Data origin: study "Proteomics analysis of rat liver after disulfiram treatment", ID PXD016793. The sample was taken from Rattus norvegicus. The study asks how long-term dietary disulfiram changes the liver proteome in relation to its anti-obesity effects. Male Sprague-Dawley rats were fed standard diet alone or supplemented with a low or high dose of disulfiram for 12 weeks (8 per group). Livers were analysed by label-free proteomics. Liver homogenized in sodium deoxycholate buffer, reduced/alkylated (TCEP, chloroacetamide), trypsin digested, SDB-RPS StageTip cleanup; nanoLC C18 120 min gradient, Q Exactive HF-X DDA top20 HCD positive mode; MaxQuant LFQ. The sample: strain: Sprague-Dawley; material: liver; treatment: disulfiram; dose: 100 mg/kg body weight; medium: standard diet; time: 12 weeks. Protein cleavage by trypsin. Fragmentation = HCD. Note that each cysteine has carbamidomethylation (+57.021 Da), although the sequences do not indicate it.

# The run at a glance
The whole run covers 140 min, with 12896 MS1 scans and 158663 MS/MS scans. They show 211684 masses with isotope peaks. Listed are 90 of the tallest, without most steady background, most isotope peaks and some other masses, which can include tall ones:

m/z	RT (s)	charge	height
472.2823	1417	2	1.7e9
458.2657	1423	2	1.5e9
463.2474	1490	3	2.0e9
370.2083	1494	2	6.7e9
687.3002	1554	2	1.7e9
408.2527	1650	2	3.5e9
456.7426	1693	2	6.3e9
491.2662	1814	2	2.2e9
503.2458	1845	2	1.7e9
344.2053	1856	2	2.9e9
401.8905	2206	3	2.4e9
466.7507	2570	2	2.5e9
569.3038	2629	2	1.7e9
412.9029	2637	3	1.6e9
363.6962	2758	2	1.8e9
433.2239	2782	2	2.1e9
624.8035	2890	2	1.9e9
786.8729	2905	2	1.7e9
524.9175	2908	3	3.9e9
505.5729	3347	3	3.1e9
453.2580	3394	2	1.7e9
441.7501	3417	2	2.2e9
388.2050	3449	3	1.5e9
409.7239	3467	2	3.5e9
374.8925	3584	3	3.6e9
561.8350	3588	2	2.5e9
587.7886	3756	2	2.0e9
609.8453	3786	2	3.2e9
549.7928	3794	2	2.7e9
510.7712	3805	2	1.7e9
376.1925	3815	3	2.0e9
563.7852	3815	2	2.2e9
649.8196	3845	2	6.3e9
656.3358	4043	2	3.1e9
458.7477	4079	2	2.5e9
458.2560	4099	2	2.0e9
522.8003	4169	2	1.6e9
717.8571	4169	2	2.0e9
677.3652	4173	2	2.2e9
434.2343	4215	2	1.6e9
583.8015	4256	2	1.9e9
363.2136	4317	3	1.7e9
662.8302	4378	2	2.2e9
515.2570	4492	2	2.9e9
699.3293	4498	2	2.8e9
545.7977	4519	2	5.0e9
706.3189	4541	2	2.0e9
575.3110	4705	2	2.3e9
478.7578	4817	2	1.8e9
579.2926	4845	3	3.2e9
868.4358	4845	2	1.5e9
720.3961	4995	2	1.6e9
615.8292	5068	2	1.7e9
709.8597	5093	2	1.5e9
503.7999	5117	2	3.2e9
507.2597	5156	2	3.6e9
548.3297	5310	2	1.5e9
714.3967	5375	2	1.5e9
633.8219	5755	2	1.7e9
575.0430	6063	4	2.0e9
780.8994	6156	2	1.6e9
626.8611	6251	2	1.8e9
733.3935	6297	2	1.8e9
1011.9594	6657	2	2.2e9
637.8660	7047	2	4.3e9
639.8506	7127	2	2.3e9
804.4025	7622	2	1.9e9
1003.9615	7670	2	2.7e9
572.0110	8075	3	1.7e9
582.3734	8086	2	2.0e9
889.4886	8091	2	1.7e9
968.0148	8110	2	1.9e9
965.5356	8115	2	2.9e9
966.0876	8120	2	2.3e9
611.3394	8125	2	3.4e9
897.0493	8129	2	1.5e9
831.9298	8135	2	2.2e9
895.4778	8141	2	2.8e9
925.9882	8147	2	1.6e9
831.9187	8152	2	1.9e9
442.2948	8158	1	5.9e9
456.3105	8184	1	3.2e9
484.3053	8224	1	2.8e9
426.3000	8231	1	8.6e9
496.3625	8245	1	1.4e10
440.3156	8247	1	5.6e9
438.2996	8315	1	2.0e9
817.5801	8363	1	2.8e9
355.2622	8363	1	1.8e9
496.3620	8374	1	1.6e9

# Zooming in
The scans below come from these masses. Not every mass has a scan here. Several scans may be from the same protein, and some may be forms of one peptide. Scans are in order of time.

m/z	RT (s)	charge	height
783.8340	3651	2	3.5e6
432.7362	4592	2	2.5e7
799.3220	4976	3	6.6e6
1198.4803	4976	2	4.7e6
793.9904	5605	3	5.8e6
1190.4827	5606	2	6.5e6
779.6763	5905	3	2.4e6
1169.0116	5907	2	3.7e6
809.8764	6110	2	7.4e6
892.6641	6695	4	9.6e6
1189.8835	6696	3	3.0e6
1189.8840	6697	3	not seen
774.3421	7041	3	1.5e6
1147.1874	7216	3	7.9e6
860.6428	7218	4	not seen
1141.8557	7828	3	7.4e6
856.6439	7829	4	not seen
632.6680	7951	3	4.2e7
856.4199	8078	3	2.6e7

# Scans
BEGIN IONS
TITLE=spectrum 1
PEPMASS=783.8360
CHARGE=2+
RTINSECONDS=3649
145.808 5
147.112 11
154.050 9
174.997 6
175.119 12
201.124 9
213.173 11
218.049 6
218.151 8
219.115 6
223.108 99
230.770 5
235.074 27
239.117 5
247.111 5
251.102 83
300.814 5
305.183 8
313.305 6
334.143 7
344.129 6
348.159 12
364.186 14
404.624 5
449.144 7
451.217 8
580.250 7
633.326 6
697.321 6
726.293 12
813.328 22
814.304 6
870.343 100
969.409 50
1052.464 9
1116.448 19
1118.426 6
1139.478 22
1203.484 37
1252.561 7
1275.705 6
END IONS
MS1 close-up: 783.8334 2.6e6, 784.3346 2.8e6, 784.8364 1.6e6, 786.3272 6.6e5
What each peak is:
* 147.112 = y1 +K
* 218.151 = y2 +A
* 305.183 = y3 +S
* 726.293 = y6 +CCT
* 813.328 = y7 +S
* 870.343 = y8 +G
* 969.409 = y9 +V
* 1116.448 = y10 +M(+15.99)
* 1203.484 = y11 +S
* 251.102 = b2 +SY
* 364.186 = b3 +L
* 451.217 = b4 +S
* 697.321 = b6 +M(+15.99)V
* 201.124 = y2-NH3
* 1139.478 = y11-CH4SO
* 1252.561 = y12-CH4SO
* 580.250 = b5-H2O
* 633.326 = b6-CH4SO
* 223.108 = a2
* 219.115 = internal-M(+15.99)V-CO
* 235.074 = internal-SM(+15.99)
* 247.111 = internal-M(+15.99)V
* 334.143 = internal-SM(+15.99)V
* 348.159 = internal-LSM(+15.99)
Match: SYLSM(+15.99)VGSCCTSAK (firm, 99%)

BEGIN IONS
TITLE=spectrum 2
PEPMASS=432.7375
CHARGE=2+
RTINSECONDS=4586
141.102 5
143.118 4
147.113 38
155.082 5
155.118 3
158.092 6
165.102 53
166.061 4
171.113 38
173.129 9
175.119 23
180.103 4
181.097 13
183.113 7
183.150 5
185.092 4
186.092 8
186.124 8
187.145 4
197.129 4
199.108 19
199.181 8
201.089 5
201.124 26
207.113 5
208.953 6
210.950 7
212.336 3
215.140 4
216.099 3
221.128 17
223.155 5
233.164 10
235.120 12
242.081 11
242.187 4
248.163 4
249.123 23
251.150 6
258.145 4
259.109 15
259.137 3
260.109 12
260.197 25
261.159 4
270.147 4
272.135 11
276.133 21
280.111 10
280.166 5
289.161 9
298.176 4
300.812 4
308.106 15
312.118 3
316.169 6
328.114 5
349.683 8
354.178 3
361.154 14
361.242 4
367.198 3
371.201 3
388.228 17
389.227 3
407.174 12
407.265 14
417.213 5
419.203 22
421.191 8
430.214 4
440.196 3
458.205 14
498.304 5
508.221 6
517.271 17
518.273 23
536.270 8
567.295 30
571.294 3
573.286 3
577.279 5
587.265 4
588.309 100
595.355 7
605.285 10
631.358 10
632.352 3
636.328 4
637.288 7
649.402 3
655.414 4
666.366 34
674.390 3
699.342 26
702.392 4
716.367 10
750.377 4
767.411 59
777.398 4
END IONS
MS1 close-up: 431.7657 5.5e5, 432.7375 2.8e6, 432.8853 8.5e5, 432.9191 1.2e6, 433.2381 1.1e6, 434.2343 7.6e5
What each peak is:
* 147.113 = y1 +K
* 260.197 = y2 +L
* 407.265 = y3 +F
* 567.295 = y4 +C
* 666.366 = y5 +V
* 767.411 = y6 +T
* 199.108 = b2 +PT
* 298.176 = b3 +V
* 458.205 = b4 +C
* 242.187 = y2-H2O
* 181.097 = b2-H2O
* 280.166 = b3-H2O
* 440.196 = b4-H2O
* 587.265 = b5-H2O
* 171.113 = a2
* 430.214 = a4
* 361.154 = internal-TVC
* 407.174 = internal-VCF
* 421.191 = internal-CFL
* 508.221 = internal-TVCF
Match: PTVCFLK (firm, 99%)

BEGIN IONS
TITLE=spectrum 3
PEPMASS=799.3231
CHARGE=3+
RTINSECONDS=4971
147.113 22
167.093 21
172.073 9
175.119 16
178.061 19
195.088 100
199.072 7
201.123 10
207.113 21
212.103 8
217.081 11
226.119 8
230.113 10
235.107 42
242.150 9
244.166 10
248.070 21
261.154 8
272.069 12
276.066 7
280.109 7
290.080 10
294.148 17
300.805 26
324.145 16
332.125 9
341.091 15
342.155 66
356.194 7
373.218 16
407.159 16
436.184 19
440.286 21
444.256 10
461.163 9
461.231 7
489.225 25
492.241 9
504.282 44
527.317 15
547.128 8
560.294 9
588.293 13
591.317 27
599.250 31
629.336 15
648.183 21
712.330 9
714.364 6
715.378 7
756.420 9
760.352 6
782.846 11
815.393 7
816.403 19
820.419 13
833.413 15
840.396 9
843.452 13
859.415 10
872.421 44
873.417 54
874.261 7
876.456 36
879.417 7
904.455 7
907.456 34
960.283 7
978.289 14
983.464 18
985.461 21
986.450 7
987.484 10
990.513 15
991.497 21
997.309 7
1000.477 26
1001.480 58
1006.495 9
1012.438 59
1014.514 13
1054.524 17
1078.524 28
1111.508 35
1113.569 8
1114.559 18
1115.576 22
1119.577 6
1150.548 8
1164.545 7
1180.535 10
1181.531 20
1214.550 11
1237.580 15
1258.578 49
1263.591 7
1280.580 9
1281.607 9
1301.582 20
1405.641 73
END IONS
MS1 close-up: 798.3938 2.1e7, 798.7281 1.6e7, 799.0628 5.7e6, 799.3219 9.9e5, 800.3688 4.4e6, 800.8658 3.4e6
What each peak is:
* 147.113 = y1 +K
* 294.148 = y2 +M(+15.99)
* 504.282 = y4 +PL
* 591.317 = y5 +S
* 820.419 = y7 +TQ
* 907.456 = y8 +S
* 1054.524 = y9 +F
* 1214.550 = y10 +C
* 1301.582 = y11 +S
* 290.080 = b2 +EC
* 440.286 = y4-CH4SO
* 527.317 = y5-CH4SO
* 756.420 = y7-CH4SO
* 843.452 = y8-CH4SO
* 1150.548 = y10-CH4SO
* 1237.580 = y11-CH4SO
* 272.069 = b2-H2O
* 547.128 = b4-H2O
* 648.183 = b5-H2O
* 978.289 = b8-H2O
Match: ECCDTQDSVSCFSTQSPLM(+15.99)K (good, 90%)
Probably co-isolated: EEVKEVYMGNVIQGGEGQAPTR, charge 3, m/z 797.73; its peaks: y1 175.119, y3 373.218, y4 444.256, y6 629.336, b6 714.364, y9 872.421, y10 1000.477, y11 1113.569

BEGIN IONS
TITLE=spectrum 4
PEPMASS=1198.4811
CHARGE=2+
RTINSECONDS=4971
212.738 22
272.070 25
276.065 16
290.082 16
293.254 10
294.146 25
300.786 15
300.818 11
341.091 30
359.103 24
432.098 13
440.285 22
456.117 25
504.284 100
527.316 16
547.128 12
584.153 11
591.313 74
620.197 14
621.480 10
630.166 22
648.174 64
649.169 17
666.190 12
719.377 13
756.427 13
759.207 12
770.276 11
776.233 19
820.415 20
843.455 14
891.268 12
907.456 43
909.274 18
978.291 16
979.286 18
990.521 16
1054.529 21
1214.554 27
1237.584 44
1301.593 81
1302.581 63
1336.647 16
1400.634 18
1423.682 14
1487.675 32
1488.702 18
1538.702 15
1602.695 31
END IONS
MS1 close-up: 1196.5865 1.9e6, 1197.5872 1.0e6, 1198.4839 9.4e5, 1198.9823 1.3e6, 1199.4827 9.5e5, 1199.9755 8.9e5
Same neutral mass as scan 3, at another charge and at about the same time. Recurring here: scan 3's y2, y4, y5, y7, y8, y9, y10 and y11.
What each peak is:
* 294.146 = y2 +M(+15.99)K
* 504.284 = y4 +PL
* 591.313 = y5 +S
* 719.377 = y6 +Q
* 820.415 = y7 +T
* 907.456 = y8 +S
* 1054.529 = y9 +F
* 1214.554 = y10 +C
* 1301.593 = y11 +S
* 1400.634 = y12 +V
* 1487.675 = y13 +S
* 1602.695 = y14 +D
* 290.082 = b2 +EC
* 666.190 = b5 +CDT
* 909.274 = b7 +QD
* 440.285 = y4-CH4SO
* 527.316 = y5-CH4SO
* 756.427 = y7-CH4SO
* 843.455 = y8-CH4SO
* 990.521 = y9-CH4SO
* 1237.584 = y11-CH4SO
* 1423.682 = y13-CH4SO
* 272.070 = b2-H2O
* 432.098 = b3-H2O
* 547.128 = b4-H2O
* 648.174 = b5-H2O
* 776.233 = b6-H2O
* 891.268 = b7-H2O
* 978.291 = b8-H2O
* 979.286 = b8-NH3
* 276.065 = internal-CD
Match: ECCDTQDSVSCFSTQSPLM(+15.99)K (firm, 99%)

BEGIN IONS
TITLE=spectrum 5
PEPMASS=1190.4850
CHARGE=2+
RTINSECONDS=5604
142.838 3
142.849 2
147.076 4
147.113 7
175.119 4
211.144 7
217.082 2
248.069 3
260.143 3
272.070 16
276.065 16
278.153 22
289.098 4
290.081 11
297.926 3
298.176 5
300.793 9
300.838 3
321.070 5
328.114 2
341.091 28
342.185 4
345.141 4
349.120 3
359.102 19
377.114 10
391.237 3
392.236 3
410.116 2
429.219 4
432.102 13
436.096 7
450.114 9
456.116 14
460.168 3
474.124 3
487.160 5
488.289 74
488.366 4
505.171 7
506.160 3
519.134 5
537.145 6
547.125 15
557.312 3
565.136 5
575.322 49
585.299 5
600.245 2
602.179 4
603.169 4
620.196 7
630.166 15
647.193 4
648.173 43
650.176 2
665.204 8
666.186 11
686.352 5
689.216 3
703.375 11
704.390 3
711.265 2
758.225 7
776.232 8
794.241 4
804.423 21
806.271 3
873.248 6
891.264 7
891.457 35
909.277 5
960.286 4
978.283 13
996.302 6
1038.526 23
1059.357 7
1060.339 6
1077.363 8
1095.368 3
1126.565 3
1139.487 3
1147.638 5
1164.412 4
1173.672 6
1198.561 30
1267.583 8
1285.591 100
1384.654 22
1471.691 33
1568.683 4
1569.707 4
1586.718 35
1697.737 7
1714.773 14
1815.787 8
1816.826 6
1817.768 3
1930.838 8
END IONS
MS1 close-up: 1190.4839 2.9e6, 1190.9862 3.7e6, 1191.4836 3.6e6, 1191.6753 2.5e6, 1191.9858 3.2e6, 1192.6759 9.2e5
Against scan 3, this peptide measures about 15.99 Da lighter. Shared peaks include scan 3's b2 and y1. Shifted by that mass: scan 3's y2 to 278.153, y4 to 488.289, y5 to 575.322, y7 to 804.423, y8 to 891.457.
What each peak is:
* 147.113 = y1 +K
* 278.153 = y2 +M
* 391.237 = y3 +L
* 488.289 = y4 +P
* 575.322 = y5 +S
* 703.375 = y6 +Q
* 804.423 = y7 +T
* 891.457 = y8 +S
* 1038.526 = y9 +F
* 1198.561 = y10 +C
* 1285.591 = y11 +S
* 1384.654 = y12 +V
* 1471.691 = y13 +S
* 1586.718 = y14 +D
* 1714.773 = y15 +Q
* 1930.838 = y17 +DT
* 290.081 = b2 +EC
* 450.114 = b3 +C
* 565.136 = b4 +D
* 666.186 = b5 +T
* 794.241 = b6 +Q
* 909.277 = b7 +D
* 996.302 = b8 +S
* 1095.368 = b9 +V
* 260.143 = y2-H2O
* 557.312 = y5-H2O
* 686.352 = y6-NH3
* 1267.583 = y11-H2O
* 1569.707 = y14-NH3
* 1697.737 = y15-NH3
* 272.070 = b2-H2O
* 432.102 = b3-H2O
* 547.125 = b4-H2O
* 648.173 = b5-H2O
* 776.232 = b6-H2O
* 891.264 = b7-H2O
* 978.283 = b8-H2O
* 1077.363 = b9-H2O
* 537.145 = a4
* 211.144 = internal-PL
* 217.082 = internal-DT
* 248.069 = internal-SC
* 276.065 = internal-CD
* 298.176 = internal-SPL
* 321.070 = internal-CC
* 342.185 = internal-PLM
* 345.141 = internal-DTQ
* 359.102 = internal-CDT-H2O
* 377.114 = internal-CDT
* 429.219 = internal-SPLM
* 436.096 = internal-CCD
* 460.168 = internal-DTQD
* 505.171 = internal-CDTQ
Match: ECCDTQDSVSCFSTQSPLMK (firm, 99%)

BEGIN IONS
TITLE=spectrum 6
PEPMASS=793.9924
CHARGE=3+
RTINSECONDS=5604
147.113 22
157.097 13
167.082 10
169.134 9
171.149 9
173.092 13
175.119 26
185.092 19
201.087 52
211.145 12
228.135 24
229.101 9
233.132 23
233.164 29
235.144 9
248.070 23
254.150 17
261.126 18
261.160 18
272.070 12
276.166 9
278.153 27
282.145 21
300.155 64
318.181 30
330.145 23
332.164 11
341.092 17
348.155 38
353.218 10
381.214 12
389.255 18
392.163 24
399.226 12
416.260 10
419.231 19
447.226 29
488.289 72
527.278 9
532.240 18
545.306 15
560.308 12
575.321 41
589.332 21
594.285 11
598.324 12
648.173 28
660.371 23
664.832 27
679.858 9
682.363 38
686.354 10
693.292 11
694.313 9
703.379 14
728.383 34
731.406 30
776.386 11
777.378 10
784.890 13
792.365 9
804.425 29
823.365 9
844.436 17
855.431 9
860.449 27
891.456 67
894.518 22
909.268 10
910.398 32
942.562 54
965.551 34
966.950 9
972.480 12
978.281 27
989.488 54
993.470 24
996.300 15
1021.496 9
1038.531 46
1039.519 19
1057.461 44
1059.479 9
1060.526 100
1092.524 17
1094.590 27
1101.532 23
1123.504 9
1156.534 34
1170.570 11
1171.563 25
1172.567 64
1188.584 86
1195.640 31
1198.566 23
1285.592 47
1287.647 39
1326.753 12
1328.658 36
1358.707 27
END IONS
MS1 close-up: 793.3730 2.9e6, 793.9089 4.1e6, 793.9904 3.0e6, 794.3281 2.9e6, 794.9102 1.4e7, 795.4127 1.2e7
The same neutral mass as scan 5, at another charge and at about the same time. Recurring here: scan 5's y4, y5, y6, y7, y8, y9, y10 and y11.
What each peak is:
* 147.113 = y1 +K
* 278.153 = y2 +M
* 488.289 = y4 +PL
* 575.321 = y5 +S
* 703.379 = y6 +Q
* 804.425 = y7 +T
* 891.456 = y8 +S
* 1038.531 = y9 +F
* 1198.566 = y10 +C
* 1285.592 = y11 +S
* 909.268 = b7
* 996.300 = b8 +S
* 261.126 = y2-NH3
* 686.354 = y6-NH3
* 1021.496 = y9-NH3
* 272.070 = b2-H2O
* 648.173 = b5-H2O
* 978.281 = b8-H2O
Match: ECCDTQDSVSCFSTQSPLMK (firm, 99%)
Probably co-isolated: EAVVQAEEAAAEITR, charge 2, m/z 793.91; its peaks: y1 175.119, b2 201.087, y2 276.166, b3 300.155, b4 399.226, b5 527.278, y5 589.332, y6 660.371, y7 731.406, y8 860.449, y9 989.488, y10 1060.526, y11 1188.584, y12 1287.647

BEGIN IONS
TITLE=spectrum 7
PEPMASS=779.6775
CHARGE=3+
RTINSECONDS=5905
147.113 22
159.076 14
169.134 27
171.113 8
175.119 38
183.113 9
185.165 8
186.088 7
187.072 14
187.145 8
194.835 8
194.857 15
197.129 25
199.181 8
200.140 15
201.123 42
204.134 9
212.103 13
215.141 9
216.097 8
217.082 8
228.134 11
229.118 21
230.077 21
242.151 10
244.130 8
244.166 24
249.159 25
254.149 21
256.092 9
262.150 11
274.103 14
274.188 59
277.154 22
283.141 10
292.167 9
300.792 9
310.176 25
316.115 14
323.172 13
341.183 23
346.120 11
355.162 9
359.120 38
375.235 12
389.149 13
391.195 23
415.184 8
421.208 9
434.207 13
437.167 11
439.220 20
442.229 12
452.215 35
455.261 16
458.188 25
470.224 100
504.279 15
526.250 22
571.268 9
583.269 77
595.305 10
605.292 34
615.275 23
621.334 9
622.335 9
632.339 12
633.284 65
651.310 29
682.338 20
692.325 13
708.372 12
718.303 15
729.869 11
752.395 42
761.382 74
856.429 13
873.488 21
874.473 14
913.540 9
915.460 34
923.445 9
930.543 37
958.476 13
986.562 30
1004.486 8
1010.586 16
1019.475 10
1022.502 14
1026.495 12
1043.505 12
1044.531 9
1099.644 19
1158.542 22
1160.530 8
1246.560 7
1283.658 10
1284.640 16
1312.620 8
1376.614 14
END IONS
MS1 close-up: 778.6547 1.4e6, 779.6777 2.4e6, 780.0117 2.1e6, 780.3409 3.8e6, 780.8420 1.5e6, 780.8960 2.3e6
What each peak is:
* 175.119 = y1 +R
* 262.150 = y2 +S
* 375.235 = y3 +L
* 504.279 = y4 +E
* 752.395 = y6 +TF
* 915.460 = y7 +Y
* 1043.505 = y8 +Q
* 1158.542 = y9 +D
* 1376.614 = y11 +AM(+15.99)
* 229.118 = b2 +DL
* 389.149 = b3 +C
* 244.130 = y4-NH3(2+)
* 1026.495 = y8-NH3
* 571.268 = y9-NH3(2+)
* 1312.620 = y11-CH4SO
* 201.123 = a2
Match: DLCGQSATQAM(+15.99)DQYTFELSR (firm, 99%)

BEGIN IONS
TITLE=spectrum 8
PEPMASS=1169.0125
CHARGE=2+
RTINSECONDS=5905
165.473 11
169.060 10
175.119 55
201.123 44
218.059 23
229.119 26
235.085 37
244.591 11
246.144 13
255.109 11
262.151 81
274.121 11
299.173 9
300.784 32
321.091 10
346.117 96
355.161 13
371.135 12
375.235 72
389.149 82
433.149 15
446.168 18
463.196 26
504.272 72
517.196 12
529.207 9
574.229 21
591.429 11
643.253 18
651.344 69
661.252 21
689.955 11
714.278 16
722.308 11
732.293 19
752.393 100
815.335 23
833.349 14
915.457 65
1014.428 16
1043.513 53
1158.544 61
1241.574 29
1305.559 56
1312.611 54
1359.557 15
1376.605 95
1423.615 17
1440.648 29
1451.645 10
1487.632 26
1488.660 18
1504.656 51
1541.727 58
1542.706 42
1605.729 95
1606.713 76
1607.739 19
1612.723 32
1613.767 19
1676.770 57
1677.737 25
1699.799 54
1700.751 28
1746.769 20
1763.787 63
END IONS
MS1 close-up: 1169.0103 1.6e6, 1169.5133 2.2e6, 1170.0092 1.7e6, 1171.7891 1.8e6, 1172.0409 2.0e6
The same neutral mass as scan 7, at another charge and at about the same time. The peaks in common include that scan's y2, y3, y4, y6, y7, y8, y9 and y11.
What each peak is:
* 175.119 = y1 +R
* 262.151 = y2 +S
* 375.235 = y3 +L
* 504.272 = y4 +E
* 651.344 = y5 +F
* 752.393 = y6 +T
* 915.457 = y7 +Y
* 1043.513 = y8 +Q
* 1158.544 = y9 +D
* 1305.559 = y10 +M(+15.99)
* 1376.605 = y11 +A
* 1504.656 = y12 +Q
* 1605.729 = y13 +T
* 1676.770 = y14 +A
* 1763.787 = y15 +S
* 229.119 = b2 +DL
* 389.149 = b3 +C
* 446.168 = b4 +G
* 574.229 = b5 +Q
* 661.252 = b6 +S
* 732.293 = b7 +A
* 833.349 = b8 +T
* 1241.574 = y10-CH4SO
* 1312.611 = y11-CH4SO
* 1487.632 = y12-NH3
* 1541.727 = y13-CH4SO
* 1699.799 = y15-CH4SO
* 1746.769 = y15-NH3
* 371.135 = b3-H2O
* 643.253 = b6-H2O
* 714.278 = b7-H2O
* 815.335 = b8-H2O
* 1014.428 = b10-H2O
* 201.123 = a2
* 218.059 = internal-CG
* 274.121 = internal-LC
* 346.117 = internal-CGQ
* 433.149 = internal-CGQS
Match: DLCGQSATQAM(+15.99)DQYTFELSR (firm, 99%)

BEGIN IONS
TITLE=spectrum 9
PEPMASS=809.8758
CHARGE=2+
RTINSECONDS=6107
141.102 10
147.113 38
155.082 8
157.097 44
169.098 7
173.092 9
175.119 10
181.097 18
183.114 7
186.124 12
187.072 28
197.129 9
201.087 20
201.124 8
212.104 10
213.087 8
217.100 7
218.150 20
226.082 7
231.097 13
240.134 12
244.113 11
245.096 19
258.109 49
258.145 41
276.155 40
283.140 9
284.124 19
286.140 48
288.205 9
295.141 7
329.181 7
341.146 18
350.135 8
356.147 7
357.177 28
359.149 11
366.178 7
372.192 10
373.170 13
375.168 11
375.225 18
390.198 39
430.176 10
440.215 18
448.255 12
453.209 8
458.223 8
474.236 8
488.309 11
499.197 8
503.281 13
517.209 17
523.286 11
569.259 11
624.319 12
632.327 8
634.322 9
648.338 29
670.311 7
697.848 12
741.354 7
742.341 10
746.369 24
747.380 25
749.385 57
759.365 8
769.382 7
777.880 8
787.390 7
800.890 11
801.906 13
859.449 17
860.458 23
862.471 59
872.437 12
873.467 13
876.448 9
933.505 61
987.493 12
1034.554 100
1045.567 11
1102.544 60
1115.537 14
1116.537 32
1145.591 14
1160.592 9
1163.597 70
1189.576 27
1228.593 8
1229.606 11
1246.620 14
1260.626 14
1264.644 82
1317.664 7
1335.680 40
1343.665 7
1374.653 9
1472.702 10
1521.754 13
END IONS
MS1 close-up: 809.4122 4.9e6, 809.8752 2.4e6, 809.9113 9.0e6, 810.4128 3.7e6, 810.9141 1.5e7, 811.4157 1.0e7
What each peak is:
* 147.113 = y1 +K
* 218.150 = y2 +A
* 448.255 = y4 +MV
* 634.322 = y6 +AD
* 876.448 = y8 +EL
* 1102.544 = y10 +PE
* 1189.576 = y11 +S
* 1374.653 = y13 +NA
* 245.096 = b2 +M(+15.99)P
* 430.176 = b4 +NA
* 517.209 = b5 +S
* 201.124 = y2-NH3
* 181.097 = b2-CH4SO
* 295.141 = b3-CH4SO
* 366.178 = b4-CH4SO
* 453.209 = b5-CH4SO
* 499.197 = b5-H2O
* 217.100 = a2
* 777.880 = p-CH4SO(2+)
Match: M(+15.99)PNASPEELADMVAK (good, 90%)

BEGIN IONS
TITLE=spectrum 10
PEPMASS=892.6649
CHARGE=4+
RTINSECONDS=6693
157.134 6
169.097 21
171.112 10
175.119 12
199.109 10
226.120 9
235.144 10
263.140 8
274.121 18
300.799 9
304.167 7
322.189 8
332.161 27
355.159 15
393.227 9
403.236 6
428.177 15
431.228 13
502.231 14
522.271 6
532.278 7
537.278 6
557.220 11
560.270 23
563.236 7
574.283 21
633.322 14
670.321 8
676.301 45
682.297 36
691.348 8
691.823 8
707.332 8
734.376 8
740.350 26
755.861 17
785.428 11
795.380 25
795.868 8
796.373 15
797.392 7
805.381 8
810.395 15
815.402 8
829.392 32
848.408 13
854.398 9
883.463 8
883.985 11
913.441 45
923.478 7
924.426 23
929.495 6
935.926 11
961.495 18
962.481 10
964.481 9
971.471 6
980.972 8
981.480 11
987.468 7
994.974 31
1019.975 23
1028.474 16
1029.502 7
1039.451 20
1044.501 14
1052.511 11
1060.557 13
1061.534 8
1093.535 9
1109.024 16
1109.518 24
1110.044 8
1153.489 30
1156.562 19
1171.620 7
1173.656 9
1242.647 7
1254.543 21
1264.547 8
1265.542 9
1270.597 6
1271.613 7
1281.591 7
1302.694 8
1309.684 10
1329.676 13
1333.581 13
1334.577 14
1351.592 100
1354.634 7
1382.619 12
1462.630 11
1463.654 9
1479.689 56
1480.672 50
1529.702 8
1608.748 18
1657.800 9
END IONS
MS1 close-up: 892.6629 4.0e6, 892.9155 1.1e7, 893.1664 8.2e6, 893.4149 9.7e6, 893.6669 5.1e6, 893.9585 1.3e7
What each peak is:
* 175.119 = y1 +R
* 322.189 = y2 +F
* 393.227 = y3 +A
* 522.271 = y4 +E
* 682.297 = y5 +C
* 795.380 = y6 +I
* 924.426 = y7 +E
* 1039.451 = y8 +D
* 1153.489 = y9 +N
* 1254.543 = y10 +T
* 1351.592 = y11 +P
* 676.301 = y11(2+)
* 1382.619 = y23(2+)
* 1156.562 = b10
* 691.348 = b12(2+) +PQ
* 755.861 = b13(2+) +E
* 1657.800 = b14 +F
* 829.392 = b14(2+)
* 913.441 = b16(2+) +PA
* 994.974 = b17(2+) +Y
* 1044.501 = b18(2+) +V
* 1109.024 = b19(2+) +E
* 1333.581 = y11-H2O
* 1334.577 = y11-NH3
* 1462.630 = y12-H2O
* 332.161 = internal-PAY
* 355.159 = internal-PQE
* 428.177 = internal-PTND
* 431.228 = internal-PAYV
* 502.231 = internal-PQEF
* 557.220 = internal-PTNDE
* 560.270 = internal-PAYVE
* 670.321 = internal-PQEFPA
* 1109.518 = b19(2+) 13C
Match: KLCM(+15.99)AALSHQPQEFPAYVEPTNDEICEAFR (good, 90%)

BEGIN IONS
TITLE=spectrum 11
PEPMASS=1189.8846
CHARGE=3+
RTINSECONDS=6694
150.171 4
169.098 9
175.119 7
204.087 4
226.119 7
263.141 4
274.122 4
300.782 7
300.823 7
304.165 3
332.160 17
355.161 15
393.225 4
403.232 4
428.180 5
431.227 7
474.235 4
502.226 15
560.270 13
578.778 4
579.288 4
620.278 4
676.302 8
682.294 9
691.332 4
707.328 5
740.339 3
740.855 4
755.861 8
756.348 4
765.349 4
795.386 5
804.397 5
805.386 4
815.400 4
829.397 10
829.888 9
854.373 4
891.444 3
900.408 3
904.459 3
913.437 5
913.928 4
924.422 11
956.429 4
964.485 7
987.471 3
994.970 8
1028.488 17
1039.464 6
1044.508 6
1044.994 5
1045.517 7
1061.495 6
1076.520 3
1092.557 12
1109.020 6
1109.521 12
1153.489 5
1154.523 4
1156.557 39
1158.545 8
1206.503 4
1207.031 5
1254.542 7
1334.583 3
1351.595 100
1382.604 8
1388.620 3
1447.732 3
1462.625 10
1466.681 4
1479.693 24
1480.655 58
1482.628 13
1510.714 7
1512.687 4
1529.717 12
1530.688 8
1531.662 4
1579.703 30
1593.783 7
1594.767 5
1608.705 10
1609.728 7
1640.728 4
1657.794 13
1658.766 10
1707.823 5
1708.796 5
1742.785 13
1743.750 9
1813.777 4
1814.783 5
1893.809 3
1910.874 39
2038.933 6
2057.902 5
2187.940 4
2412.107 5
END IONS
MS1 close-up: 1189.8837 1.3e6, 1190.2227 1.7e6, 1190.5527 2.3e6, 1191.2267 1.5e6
The same neutral mass as scan 10, at another charge and at about the same time. Recurring here: that scan's y6, y7, y8, y9, y10, y11, y11(2+) and y23(2+).
What each peak is:
* 175.119 = y1 +R
* 393.225 = y3 +AF
* 682.294 = y5 +CE
* 795.386 = y6 +I
* 924.422 = y7 +E
* 1039.464 = y8 +D
* 1153.489 = y9 +N
* 1254.542 = y10 +T
* 1351.595 = y11 +P
* 676.302 = y11(2+)
* 1480.655 = y12 +E
* 1579.703 = y13 +V
* 1742.785 = y14 +Y
* 1813.777 = y15 +A
* 1910.874 = y16 +P
* 2057.902 = y17 +F
* 2412.107 = y20 +PQE
* 1382.604 = y23(2+) +SHQ
* 620.278 = b5
* 691.332 = b6 +A
* 804.397 = b7 +L
* 891.444 = b8 +S
* 1028.488 = b9 +H
* 1156.557 = b10 +Q
* 578.778 = b10(2+)
* 1510.714 = b13 +PQE
* 755.861 = b13(2+)
* 1657.794 = b14 +F
* 829.397 = b14(2+)
* 913.437 = b16(2+) +PA
* 994.970 = b17(2+) +Y
* 1044.508 = b18(2+) +V
* 1109.020 = b19(2+) +E
* 1334.583 = y11-NH3
* 1462.625 = y12-H2O
* 1893.809 = y16-NH3
* 1092.557 = b10-CH4SO
* 1593.783 = b14-CH4SO
* 1640.728 = b14-NH3
* 169.098 = internal-PA
* 226.119 = internal-QP
* 263.141 = internal-YV
* 274.122 = internal-LC
* 332.160 = internal-PAY
* 355.161 = internal-PQE
* 428.180 = internal-PTND
* 431.227 = internal-PAYV
* 502.226 = internal-PQEF
* 560.270 = internal-PAYVE
* 1109.521 = b19(2+) 13C
* 1814.783 = y15 13C
Match: KLCM(+15.99)AALSHQPQEFPAYVEPTNDEICEAFR (firm, 99%)

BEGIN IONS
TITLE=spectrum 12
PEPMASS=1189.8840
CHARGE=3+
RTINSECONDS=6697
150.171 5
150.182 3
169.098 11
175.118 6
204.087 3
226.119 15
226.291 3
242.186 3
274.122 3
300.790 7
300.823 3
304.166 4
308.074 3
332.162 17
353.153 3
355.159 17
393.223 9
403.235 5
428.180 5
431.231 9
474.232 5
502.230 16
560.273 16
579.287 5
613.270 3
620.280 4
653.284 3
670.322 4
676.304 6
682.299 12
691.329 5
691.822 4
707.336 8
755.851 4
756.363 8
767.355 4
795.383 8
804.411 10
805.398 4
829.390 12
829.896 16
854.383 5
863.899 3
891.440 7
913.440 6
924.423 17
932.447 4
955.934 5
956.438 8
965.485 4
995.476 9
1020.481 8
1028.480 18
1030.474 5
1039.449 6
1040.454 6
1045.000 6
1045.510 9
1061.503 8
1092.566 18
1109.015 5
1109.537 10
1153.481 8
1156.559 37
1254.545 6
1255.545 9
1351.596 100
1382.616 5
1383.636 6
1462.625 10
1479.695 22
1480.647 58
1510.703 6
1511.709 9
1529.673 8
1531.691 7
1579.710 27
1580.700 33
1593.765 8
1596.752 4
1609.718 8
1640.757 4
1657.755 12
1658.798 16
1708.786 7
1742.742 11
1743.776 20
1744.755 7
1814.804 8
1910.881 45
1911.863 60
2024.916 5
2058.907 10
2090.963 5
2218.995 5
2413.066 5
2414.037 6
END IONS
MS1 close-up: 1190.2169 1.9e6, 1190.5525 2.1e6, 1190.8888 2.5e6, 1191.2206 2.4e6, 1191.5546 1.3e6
Same neutral mass as scan 10, at another charge and at about the same time. The peaks in common include scan 10's y6, y7, y8, y9, y10, y11, y11(2+) and y23(2+).
What each peak is:
* 175.118 = y1 +R
* 393.223 = y3 +AF
* 682.299 = y5 +CE
* 795.383 = y6 +I
* 924.423 = y7 +E
* 1039.449 = y8 +D
* 1153.481 = y9 +N
* 1254.545 = y10 +T
* 1351.596 = y11 +P
* 676.304 = y11(2+)
* 1480.647 = y12 +E
* 1579.710 = y13 +V
* 1742.742 = y14 +Y
* 1910.881 = y16 +PA
* 955.934 = y16(2+)
* 1382.616 = y23(2+)
* 242.186 = b2 +KL
* 620.280 = b5 +CM(+15.99)A
* 691.329 = b6 +A
* 804.411 = b7 +L
* 891.440 = b8 +S
* 1156.559 = b10 +HQ
* 1510.703 = b13 +PQE
* 755.851 = b13(2+)
* 1657.755 = b14 +F
* 829.390 = b14(2+)
* 913.440 = b16(2+) +PA
* 1109.015 = b19(2+) +YVE
* 1462.625 = y12-H2O
* 1020.481 = y17-H2O(2+)
* 1092.566 = b10-CH4SO
* 1640.757 = b14-NH3
* 169.098 = internal-PA
* 226.119 = internal-QP
* 274.122 = internal-LC
* 308.074 = internal-CM(+15.99)
* 332.162 = internal-PAY
* 355.159 = internal-PQE
* 428.180 = internal-PTND
* 431.231 = internal-PAYV
* 502.230 = internal-PQEF
* 560.273 = internal-PAYVE
* 670.322 = internal-PQEFPA
* 829.896 = b14(2+) 13C
* 956.438 = y16(2+) 13C
* 1040.454 = y8 13C
* 1255.545 = y10 13C
* 1511.709 = b13 13C
* 1580.700 = y13 13C
Match: KLCM(+15.99)AALSHQPQEFPAYVEPTNDEICEAFR (firm, 99%)

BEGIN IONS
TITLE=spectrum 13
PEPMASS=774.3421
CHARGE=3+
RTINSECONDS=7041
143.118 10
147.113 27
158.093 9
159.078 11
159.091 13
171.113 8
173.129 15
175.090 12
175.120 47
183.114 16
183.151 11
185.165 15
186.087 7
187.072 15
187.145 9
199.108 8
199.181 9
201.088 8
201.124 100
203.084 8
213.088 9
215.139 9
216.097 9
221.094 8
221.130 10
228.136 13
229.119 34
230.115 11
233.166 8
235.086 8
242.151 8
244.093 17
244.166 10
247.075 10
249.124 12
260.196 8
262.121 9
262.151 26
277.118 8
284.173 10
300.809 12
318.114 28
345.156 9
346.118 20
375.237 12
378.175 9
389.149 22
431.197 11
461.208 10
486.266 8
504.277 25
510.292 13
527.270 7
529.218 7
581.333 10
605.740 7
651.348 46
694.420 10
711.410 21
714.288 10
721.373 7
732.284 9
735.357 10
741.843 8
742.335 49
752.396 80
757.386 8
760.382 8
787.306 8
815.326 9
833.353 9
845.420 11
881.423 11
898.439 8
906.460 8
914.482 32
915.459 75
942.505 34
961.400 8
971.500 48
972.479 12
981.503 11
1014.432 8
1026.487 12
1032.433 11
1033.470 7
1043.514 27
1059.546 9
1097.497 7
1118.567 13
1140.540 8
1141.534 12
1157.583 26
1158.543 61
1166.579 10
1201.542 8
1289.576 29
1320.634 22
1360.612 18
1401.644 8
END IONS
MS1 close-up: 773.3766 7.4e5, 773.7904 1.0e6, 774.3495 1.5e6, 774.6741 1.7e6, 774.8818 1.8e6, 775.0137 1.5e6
Against scan 8, this peptide measures about 16.01 Da lighter. Recurring here: scan 8's y2, y3, y4, y5, y6, y7, y8 and y9. Moved by the same mass: scan 8's y10 to 1289.576, y11 to 1360.612.
What each peak is:
* 175.120 = y1 +R
* 262.151 = y2 +S
* 375.237 = y3 +L
* 504.277 = y4 +E
* 651.348 = y5 +F
* 752.396 = y6 +T
* 915.459 = y7 +Y
* 1043.514 = y8 +Q
* 1158.543 = y9 +D
* 1289.576 = y10 +M
* 1360.612 = y11 +A
* 229.119 = b2 +DL
* 389.149 = b3 +C
* 833.353 = b8
* 961.400 = b9 +Q
* 1032.433 = b10 +A
* 158.093 = y1-NH3
* 486.266 = y4-H2O
* 735.357 = y6-NH3
* 898.439 = y7-NH3
* 1026.487 = y8-NH3
* 1140.540 = y9-H2O
* 1141.534 = y9-NH3
* 714.288 = b7-H2O
* 815.326 = b8-H2O
* 1014.432 = b10-H2O
* 201.124 = a2
* 159.078 = internal-SA
* 175.090 = internal-AM-CO
* 186.087 = internal-GQ
* 203.084 = internal-AM
* 216.097 = internal-QS
* 221.130 = internal-TF-CO
* 230.115 = internal-TQ
* 244.093 = internal-DQ
* 247.075 = internal-MD
* 249.124 = internal-TF
* 277.118 = internal-FE
* 318.114 = internal-AMD
* 346.118 = internal-CGQ
Match: DLCGQSATQAMDQYTFELSR (firm, 99%)

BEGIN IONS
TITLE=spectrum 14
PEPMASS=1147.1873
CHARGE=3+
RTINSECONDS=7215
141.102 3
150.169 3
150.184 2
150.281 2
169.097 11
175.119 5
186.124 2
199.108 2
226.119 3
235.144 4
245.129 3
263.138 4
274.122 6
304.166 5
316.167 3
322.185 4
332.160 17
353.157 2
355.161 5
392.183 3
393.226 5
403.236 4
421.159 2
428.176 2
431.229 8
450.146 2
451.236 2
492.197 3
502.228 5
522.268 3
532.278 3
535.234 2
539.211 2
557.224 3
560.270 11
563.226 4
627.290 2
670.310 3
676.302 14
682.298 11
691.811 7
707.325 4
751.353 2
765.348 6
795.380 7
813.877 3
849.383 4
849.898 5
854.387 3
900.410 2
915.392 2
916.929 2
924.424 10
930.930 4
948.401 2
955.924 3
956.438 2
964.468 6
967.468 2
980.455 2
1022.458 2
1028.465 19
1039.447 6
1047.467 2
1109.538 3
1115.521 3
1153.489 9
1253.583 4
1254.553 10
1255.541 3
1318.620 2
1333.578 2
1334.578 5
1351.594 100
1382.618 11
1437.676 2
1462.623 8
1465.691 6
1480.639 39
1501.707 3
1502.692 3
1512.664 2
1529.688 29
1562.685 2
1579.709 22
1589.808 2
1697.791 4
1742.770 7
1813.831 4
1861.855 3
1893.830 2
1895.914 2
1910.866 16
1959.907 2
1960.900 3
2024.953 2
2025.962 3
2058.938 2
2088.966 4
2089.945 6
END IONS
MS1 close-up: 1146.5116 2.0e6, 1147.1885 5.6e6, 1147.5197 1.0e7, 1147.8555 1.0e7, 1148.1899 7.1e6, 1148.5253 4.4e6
Relative to scan 12, this peptide measures about 128.09 Da lighter. Shared peaks include scan 12's y10, y11, y11(2+), y12, y13, y14, y16 and y16(2+). Shifted by that mass, divided by the ion's charge: that scan's b5 to 492.197 (b4 here), b6 to 563.226 (b5 here), b10 to 1028.465 (b9 here), b13 to 1382.618 (b12 here), b13(2+) to 691.811 (b12(2+) here).
What each peak is:
* 175.119 = y1 +R
* 322.185 = y2 +F
* 393.226 = y3 +A
* 522.268 = y4 +E
* 682.298 = y5 +C
* 795.380 = y6 +I
* 924.424 = y7 +E
* 1039.447 = y8 +D
* 1153.489 = y9 +N
* 1254.553 = y10 +T
* 1351.594 = y11 +P
* 676.302 = y11(2+)
* 1480.639 = y12 +E
* 1579.709 = y13 +V
* 1742.770 = y14 +Y
* 1813.831 = y15 +A
* 1910.866 = y16 +P
* 955.924 = y16(2+)
* 274.122 = b2 +LC
* 421.159 = b3 +M(+15.99)
* 492.197 = b4 +A
* 563.226 = b5 +A
* 900.410 = b8 +LSH
* 1028.465 = b9 +Q
* 1253.583 = b11 +PQ
* 627.290 = b11(2+)
* 1382.618 = b12 +E
* 691.811 = b12(2+)
* 1529.688 = b13 +F
* 765.348 = b13(2+)
* 813.877 = b14(2+) +P
* 1697.791 = b15 +A
* 849.383 = b15(2+)
* 930.930 = b16(2+) +Y
* 1959.907 = b17 +V
* 980.455 = b17(2+)
* 2088.966 = b18 +E
* 1333.578 = y11-H2O
* 1334.578 = y11-NH3
* 1462.623 = y12-H2O
* 1562.685 = y13-NH3
* 1893.830 = y16-NH3
* 1465.691 = y25-H2O(2+)
* 1501.707 = y26-NH3(2+)
* 964.468 = b9-CH4SO
* 1318.620 = b12-CH4SO
* 1512.664 = b13-NH3
* 1895.914 = b17-CH4SO
* 2024.953 = b18-CH4SO
* 535.234 = a5
* 141.102 = internal-PA-CO
* 169.097 = internal-PA
* 199.108 = internal-PT
* 226.119 = internal-QP
* 235.144 = internal-YV-CO
* 245.129 = internal-FP
* 263.138 = internal-YV
* 316.167 = internal-FPA
* 332.160 = internal-PAY
* 353.157 = internal-SHQ
* 355.161 = internal-PQE
* 392.183 = internal-YVE
* 428.176 = internal-PTND
* 431.229 = internal-PAYV
* 450.146 = internal-CM(+15.99)AA
* 502.228 = internal-PQEF
* 557.224 = internal-PTNDE
* 560.270 = internal-PAYVE
* 1960.900 = b17 13C
* 2025.962 = b18-CH4SO 13C
Match: LCM(+15.99)AALSHQPQEFPAYVEPTNDEICEAFR (firm, 99%)

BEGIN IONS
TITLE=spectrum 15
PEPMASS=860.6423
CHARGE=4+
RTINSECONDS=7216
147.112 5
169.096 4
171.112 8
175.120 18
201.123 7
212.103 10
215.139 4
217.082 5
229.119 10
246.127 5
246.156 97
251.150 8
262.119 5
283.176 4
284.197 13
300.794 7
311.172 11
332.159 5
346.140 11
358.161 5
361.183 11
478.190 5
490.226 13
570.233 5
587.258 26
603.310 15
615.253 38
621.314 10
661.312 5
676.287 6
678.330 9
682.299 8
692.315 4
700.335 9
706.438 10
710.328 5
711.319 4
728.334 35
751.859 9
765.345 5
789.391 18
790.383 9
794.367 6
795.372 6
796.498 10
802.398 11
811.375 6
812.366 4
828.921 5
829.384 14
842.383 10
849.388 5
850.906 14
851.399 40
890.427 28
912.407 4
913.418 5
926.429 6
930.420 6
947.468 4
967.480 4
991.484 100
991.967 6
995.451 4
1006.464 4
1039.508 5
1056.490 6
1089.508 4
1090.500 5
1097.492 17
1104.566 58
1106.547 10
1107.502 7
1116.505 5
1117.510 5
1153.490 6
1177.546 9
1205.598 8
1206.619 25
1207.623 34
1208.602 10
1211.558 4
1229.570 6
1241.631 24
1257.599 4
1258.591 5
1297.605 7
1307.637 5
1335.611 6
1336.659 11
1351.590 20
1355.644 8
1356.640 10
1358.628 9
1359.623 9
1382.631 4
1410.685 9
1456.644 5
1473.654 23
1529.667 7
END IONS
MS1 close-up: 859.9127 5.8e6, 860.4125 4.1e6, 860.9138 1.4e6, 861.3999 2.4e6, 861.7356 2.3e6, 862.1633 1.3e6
The same neutral mass as scan 14, in a different charge state and at about the same time. Recurring here: scan 14's b13, b13(2+), b15(2+), y1, y5, y6, y9 and y11.
What each peak is:
* 175.120 = y1 +R
* 682.299 = y5
* 795.372 = y6 +I
* 1153.490 = y9 +NDE
* 1351.590 = y11 +PT
* 1382.631 = b12
* 1529.667 = b13 +F
* 765.345 = b13(2+)
* 849.388 = b15(2+) +PA
* 1107.502 = b10-H2O
* 246.127 = a2
Match: LCM(+15.99)AALSHQPQEFPAYVEPTNDEICEAFR (good, 90%)

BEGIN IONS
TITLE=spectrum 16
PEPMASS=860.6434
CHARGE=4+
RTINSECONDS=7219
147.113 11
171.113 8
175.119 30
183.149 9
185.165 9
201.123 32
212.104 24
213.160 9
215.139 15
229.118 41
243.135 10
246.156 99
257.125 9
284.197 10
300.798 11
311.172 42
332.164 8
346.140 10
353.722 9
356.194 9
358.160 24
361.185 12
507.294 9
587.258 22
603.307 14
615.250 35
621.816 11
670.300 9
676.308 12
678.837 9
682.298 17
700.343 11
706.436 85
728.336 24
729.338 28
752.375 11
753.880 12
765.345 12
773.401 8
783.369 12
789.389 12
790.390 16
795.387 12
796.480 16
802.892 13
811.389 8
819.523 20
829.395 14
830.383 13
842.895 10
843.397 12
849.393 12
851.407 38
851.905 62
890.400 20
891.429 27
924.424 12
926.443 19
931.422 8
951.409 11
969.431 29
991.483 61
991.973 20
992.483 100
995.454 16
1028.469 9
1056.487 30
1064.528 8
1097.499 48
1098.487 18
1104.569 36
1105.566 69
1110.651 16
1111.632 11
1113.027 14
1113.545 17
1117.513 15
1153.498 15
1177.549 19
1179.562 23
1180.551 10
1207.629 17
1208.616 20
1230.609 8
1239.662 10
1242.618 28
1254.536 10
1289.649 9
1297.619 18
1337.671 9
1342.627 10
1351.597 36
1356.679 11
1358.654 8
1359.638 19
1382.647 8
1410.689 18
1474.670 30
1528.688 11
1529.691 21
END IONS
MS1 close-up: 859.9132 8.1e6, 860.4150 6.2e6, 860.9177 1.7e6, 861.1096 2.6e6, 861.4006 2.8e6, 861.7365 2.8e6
Same precursor as scan 15 and at about the same time. Shared peaks include that scan's b13, b13(2+), b15(2+), y1, y5, y6, y9 and y11.
What each peak is:
* 175.119 = y1 +R
* 682.298 = y5
* 795.387 = y6 +I
* 924.424 = y7 +E
* 1153.498 = y9 +ND
* 1254.536 = y10 +T
* 1351.597 = y11 +P
* 1474.670 = y25(2+)
* 676.308 = b6
* 1028.469 = b9 +SHQ
* 1529.691 = b13
* 765.345 = b13(2+)
* 849.393 = b15(2+) +PA
Match: LCM(+15.99)AALSHQPQEFPAYVEPTNDEICEAFR (good, 90%)

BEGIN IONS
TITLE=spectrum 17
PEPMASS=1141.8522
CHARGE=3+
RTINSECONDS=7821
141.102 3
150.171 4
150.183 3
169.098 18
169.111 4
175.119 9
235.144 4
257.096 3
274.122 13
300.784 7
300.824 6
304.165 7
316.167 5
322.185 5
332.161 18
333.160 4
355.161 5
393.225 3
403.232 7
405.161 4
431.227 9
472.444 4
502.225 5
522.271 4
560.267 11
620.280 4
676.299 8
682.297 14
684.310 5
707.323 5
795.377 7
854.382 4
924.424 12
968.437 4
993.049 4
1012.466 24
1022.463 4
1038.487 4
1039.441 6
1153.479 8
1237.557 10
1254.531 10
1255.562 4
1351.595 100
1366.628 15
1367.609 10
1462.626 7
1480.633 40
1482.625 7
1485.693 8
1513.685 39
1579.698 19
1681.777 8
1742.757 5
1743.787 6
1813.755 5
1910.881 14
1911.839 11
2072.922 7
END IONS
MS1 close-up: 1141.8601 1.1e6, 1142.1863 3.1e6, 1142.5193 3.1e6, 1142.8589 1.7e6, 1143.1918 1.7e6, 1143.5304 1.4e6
Against scan 14, this peptide measures about 16.01 Da lighter. Shared peaks include that scan's y9, y10, y11, y11(2+), y12, y13, y14 and y16. Moved by the same mass: scan 14's b3 to 405.161, b9 to 1012.466, b11 to 1237.557, b12 to 1366.628, b13 to 1513.685.
What each peak is:
* 175.119 = y1 +R
* 322.185 = y2 +F
* 393.225 = y3 +A
* 522.271 = y4 +E
* 682.297 = y5 +C
* 795.377 = y6 +I
* 924.424 = y7 +E
* 1039.441 = y8 +D
* 1153.479 = y9 +N
* 1254.531 = y10 +T
* 1351.595 = y11 +P
* 676.299 = y11(2+)
* 1480.633 = y12 +E
* 1579.698 = y13 +V
* 1742.757 = y14 +Y
* 1910.881 = y16 +PA
* 274.122 = b2 +LC
* 405.161 = b3 +M
* 1012.466 = b9
* 1237.557 = b11 +PQ
* 1366.628 = b12 +E
* 1513.685 = b13 +F
* 1681.777 = b15 +PA
* 2072.922 = b18 +YVE
* 1462.626 = y12-H2O
* 1485.693 = a13
* 141.102 = internal-PA-CO
* 169.098 = internal-PA
* 316.167 = internal-FPA
* 332.161 = internal-PAY
* 355.161 = internal-PQE
* 431.227 = internal-PAYV
* 502.225 = internal-PQEF
* 560.267 = internal-PAYVE
Match: LCMAALSHQPQEFPAYVEPTNDEICEAFR (firm, 99%)

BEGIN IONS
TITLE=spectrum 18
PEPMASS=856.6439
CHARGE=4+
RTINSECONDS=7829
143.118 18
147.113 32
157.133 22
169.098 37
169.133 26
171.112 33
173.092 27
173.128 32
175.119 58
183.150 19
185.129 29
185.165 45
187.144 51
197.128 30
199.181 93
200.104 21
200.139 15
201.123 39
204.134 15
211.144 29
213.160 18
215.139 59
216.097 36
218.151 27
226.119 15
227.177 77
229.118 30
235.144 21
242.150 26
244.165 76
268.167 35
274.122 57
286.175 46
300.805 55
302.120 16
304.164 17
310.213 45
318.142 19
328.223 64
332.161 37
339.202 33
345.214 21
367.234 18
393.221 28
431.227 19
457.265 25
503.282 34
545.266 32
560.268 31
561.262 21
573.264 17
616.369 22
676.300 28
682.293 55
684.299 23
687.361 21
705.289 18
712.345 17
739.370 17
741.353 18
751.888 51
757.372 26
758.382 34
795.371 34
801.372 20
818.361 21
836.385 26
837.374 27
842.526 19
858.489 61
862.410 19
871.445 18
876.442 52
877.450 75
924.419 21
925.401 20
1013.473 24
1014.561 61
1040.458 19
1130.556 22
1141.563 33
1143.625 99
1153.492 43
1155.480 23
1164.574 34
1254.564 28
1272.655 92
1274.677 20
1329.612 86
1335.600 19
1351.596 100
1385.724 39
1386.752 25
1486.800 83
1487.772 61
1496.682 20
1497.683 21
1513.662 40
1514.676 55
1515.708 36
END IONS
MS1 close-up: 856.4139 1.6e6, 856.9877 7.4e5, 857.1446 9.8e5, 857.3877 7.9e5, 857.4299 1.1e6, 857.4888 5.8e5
Same neutral mass as scan 17, at another charge and at about the same time. Recurring here: scan 17's y1, y3, y5, y6, y7, y9, y11 and y11(2+).
What each peak is:
* 175.119 = y1 +R
* 393.221 = y3 +AF
* 682.293 = y5 +CE
* 795.371 = y6 +I
* 924.419 = y7 +E
* 1153.492 = y9 +ND
* 1254.564 = y10 +T
* 1351.596 = y11 +P
* 676.300 = y11(2+)
* 274.122 = b2 +LC
* 1496.682 = b13-NH3
* 1497.683 = b13-NH3 13C
Match: LCMAALSHQPQEFPAYVEPTNDEICEAFR (good, 90%)
Probably co-isolated: IITLEEGDLILTGTPK, charge 2, m/z 856.99; its peaks: y1 147.113, b2 227.177, y2 244.165, b3 328.223, y3 345.214, y5 503.282, y6 616.369, b8 871.445, y11 1143.625, y14 1486.800

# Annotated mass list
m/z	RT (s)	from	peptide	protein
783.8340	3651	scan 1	SYLSM(+15.99)VGSCCTSAK	Gc
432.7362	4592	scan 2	PTVCFLK	Gc
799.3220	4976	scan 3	ECCDTQDSVSCFSTQSPLM(+15.99)K	Gc
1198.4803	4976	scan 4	ECCDTQDSVSCFSTQSPLM(+15.99)K	Gc
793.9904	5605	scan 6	ECCDTQDSVSCFSTQSPLMK	Gc
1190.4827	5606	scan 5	ECCDTQDSVSCFSTQSPLMK	Gc
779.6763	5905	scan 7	DLCGQSATQAM(+15.99)DQYTFELSR	Gc
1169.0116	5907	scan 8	DLCGQSATQAM(+15.99)DQYTFELSR	Gc
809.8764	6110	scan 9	M(+15.99)PNASPEELADMVAK	Gc
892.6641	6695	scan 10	KLCM(+15.99)AALSHQPQEFPAYVEPTNDEICEAFR	Gc
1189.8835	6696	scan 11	KLCM(+15.99)AALSHQPQEFPAYVEPTNDEICEAFR	Gc
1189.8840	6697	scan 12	KLCM(+15.99)AALSHQPQEFPAYVEPTNDEICEAFR	Gc
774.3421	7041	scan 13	DLCGQSATQAMDQYTFELSR	Gc
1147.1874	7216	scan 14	LCM(+15.99)AALSHQPQEFPAYVEPTNDEICEAFR	Gc
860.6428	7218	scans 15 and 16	LCM(+15.99)AALSHQPQEFPAYVEPTNDEICEAFR	Gc
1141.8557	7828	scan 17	LCMAALSHQPQEFPAYVEPTNDEICEAFR	Gc
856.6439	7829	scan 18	LCMAALSHQPQEFPAYVEPTNDEICEAFR	Gc
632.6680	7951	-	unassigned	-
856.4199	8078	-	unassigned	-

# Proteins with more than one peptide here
- Scans 1, 2, 3, 4, 5, 6, 7, 8, 9, 10, 11, 12, 13, 14, 15, 16, 17 and 18: 7 peptides of Vitamin D-binding protein (Gc, P04276). These scans cover residues 120-149, 181-201, 333-352, 374-393 and 430-444 of its 476 residues.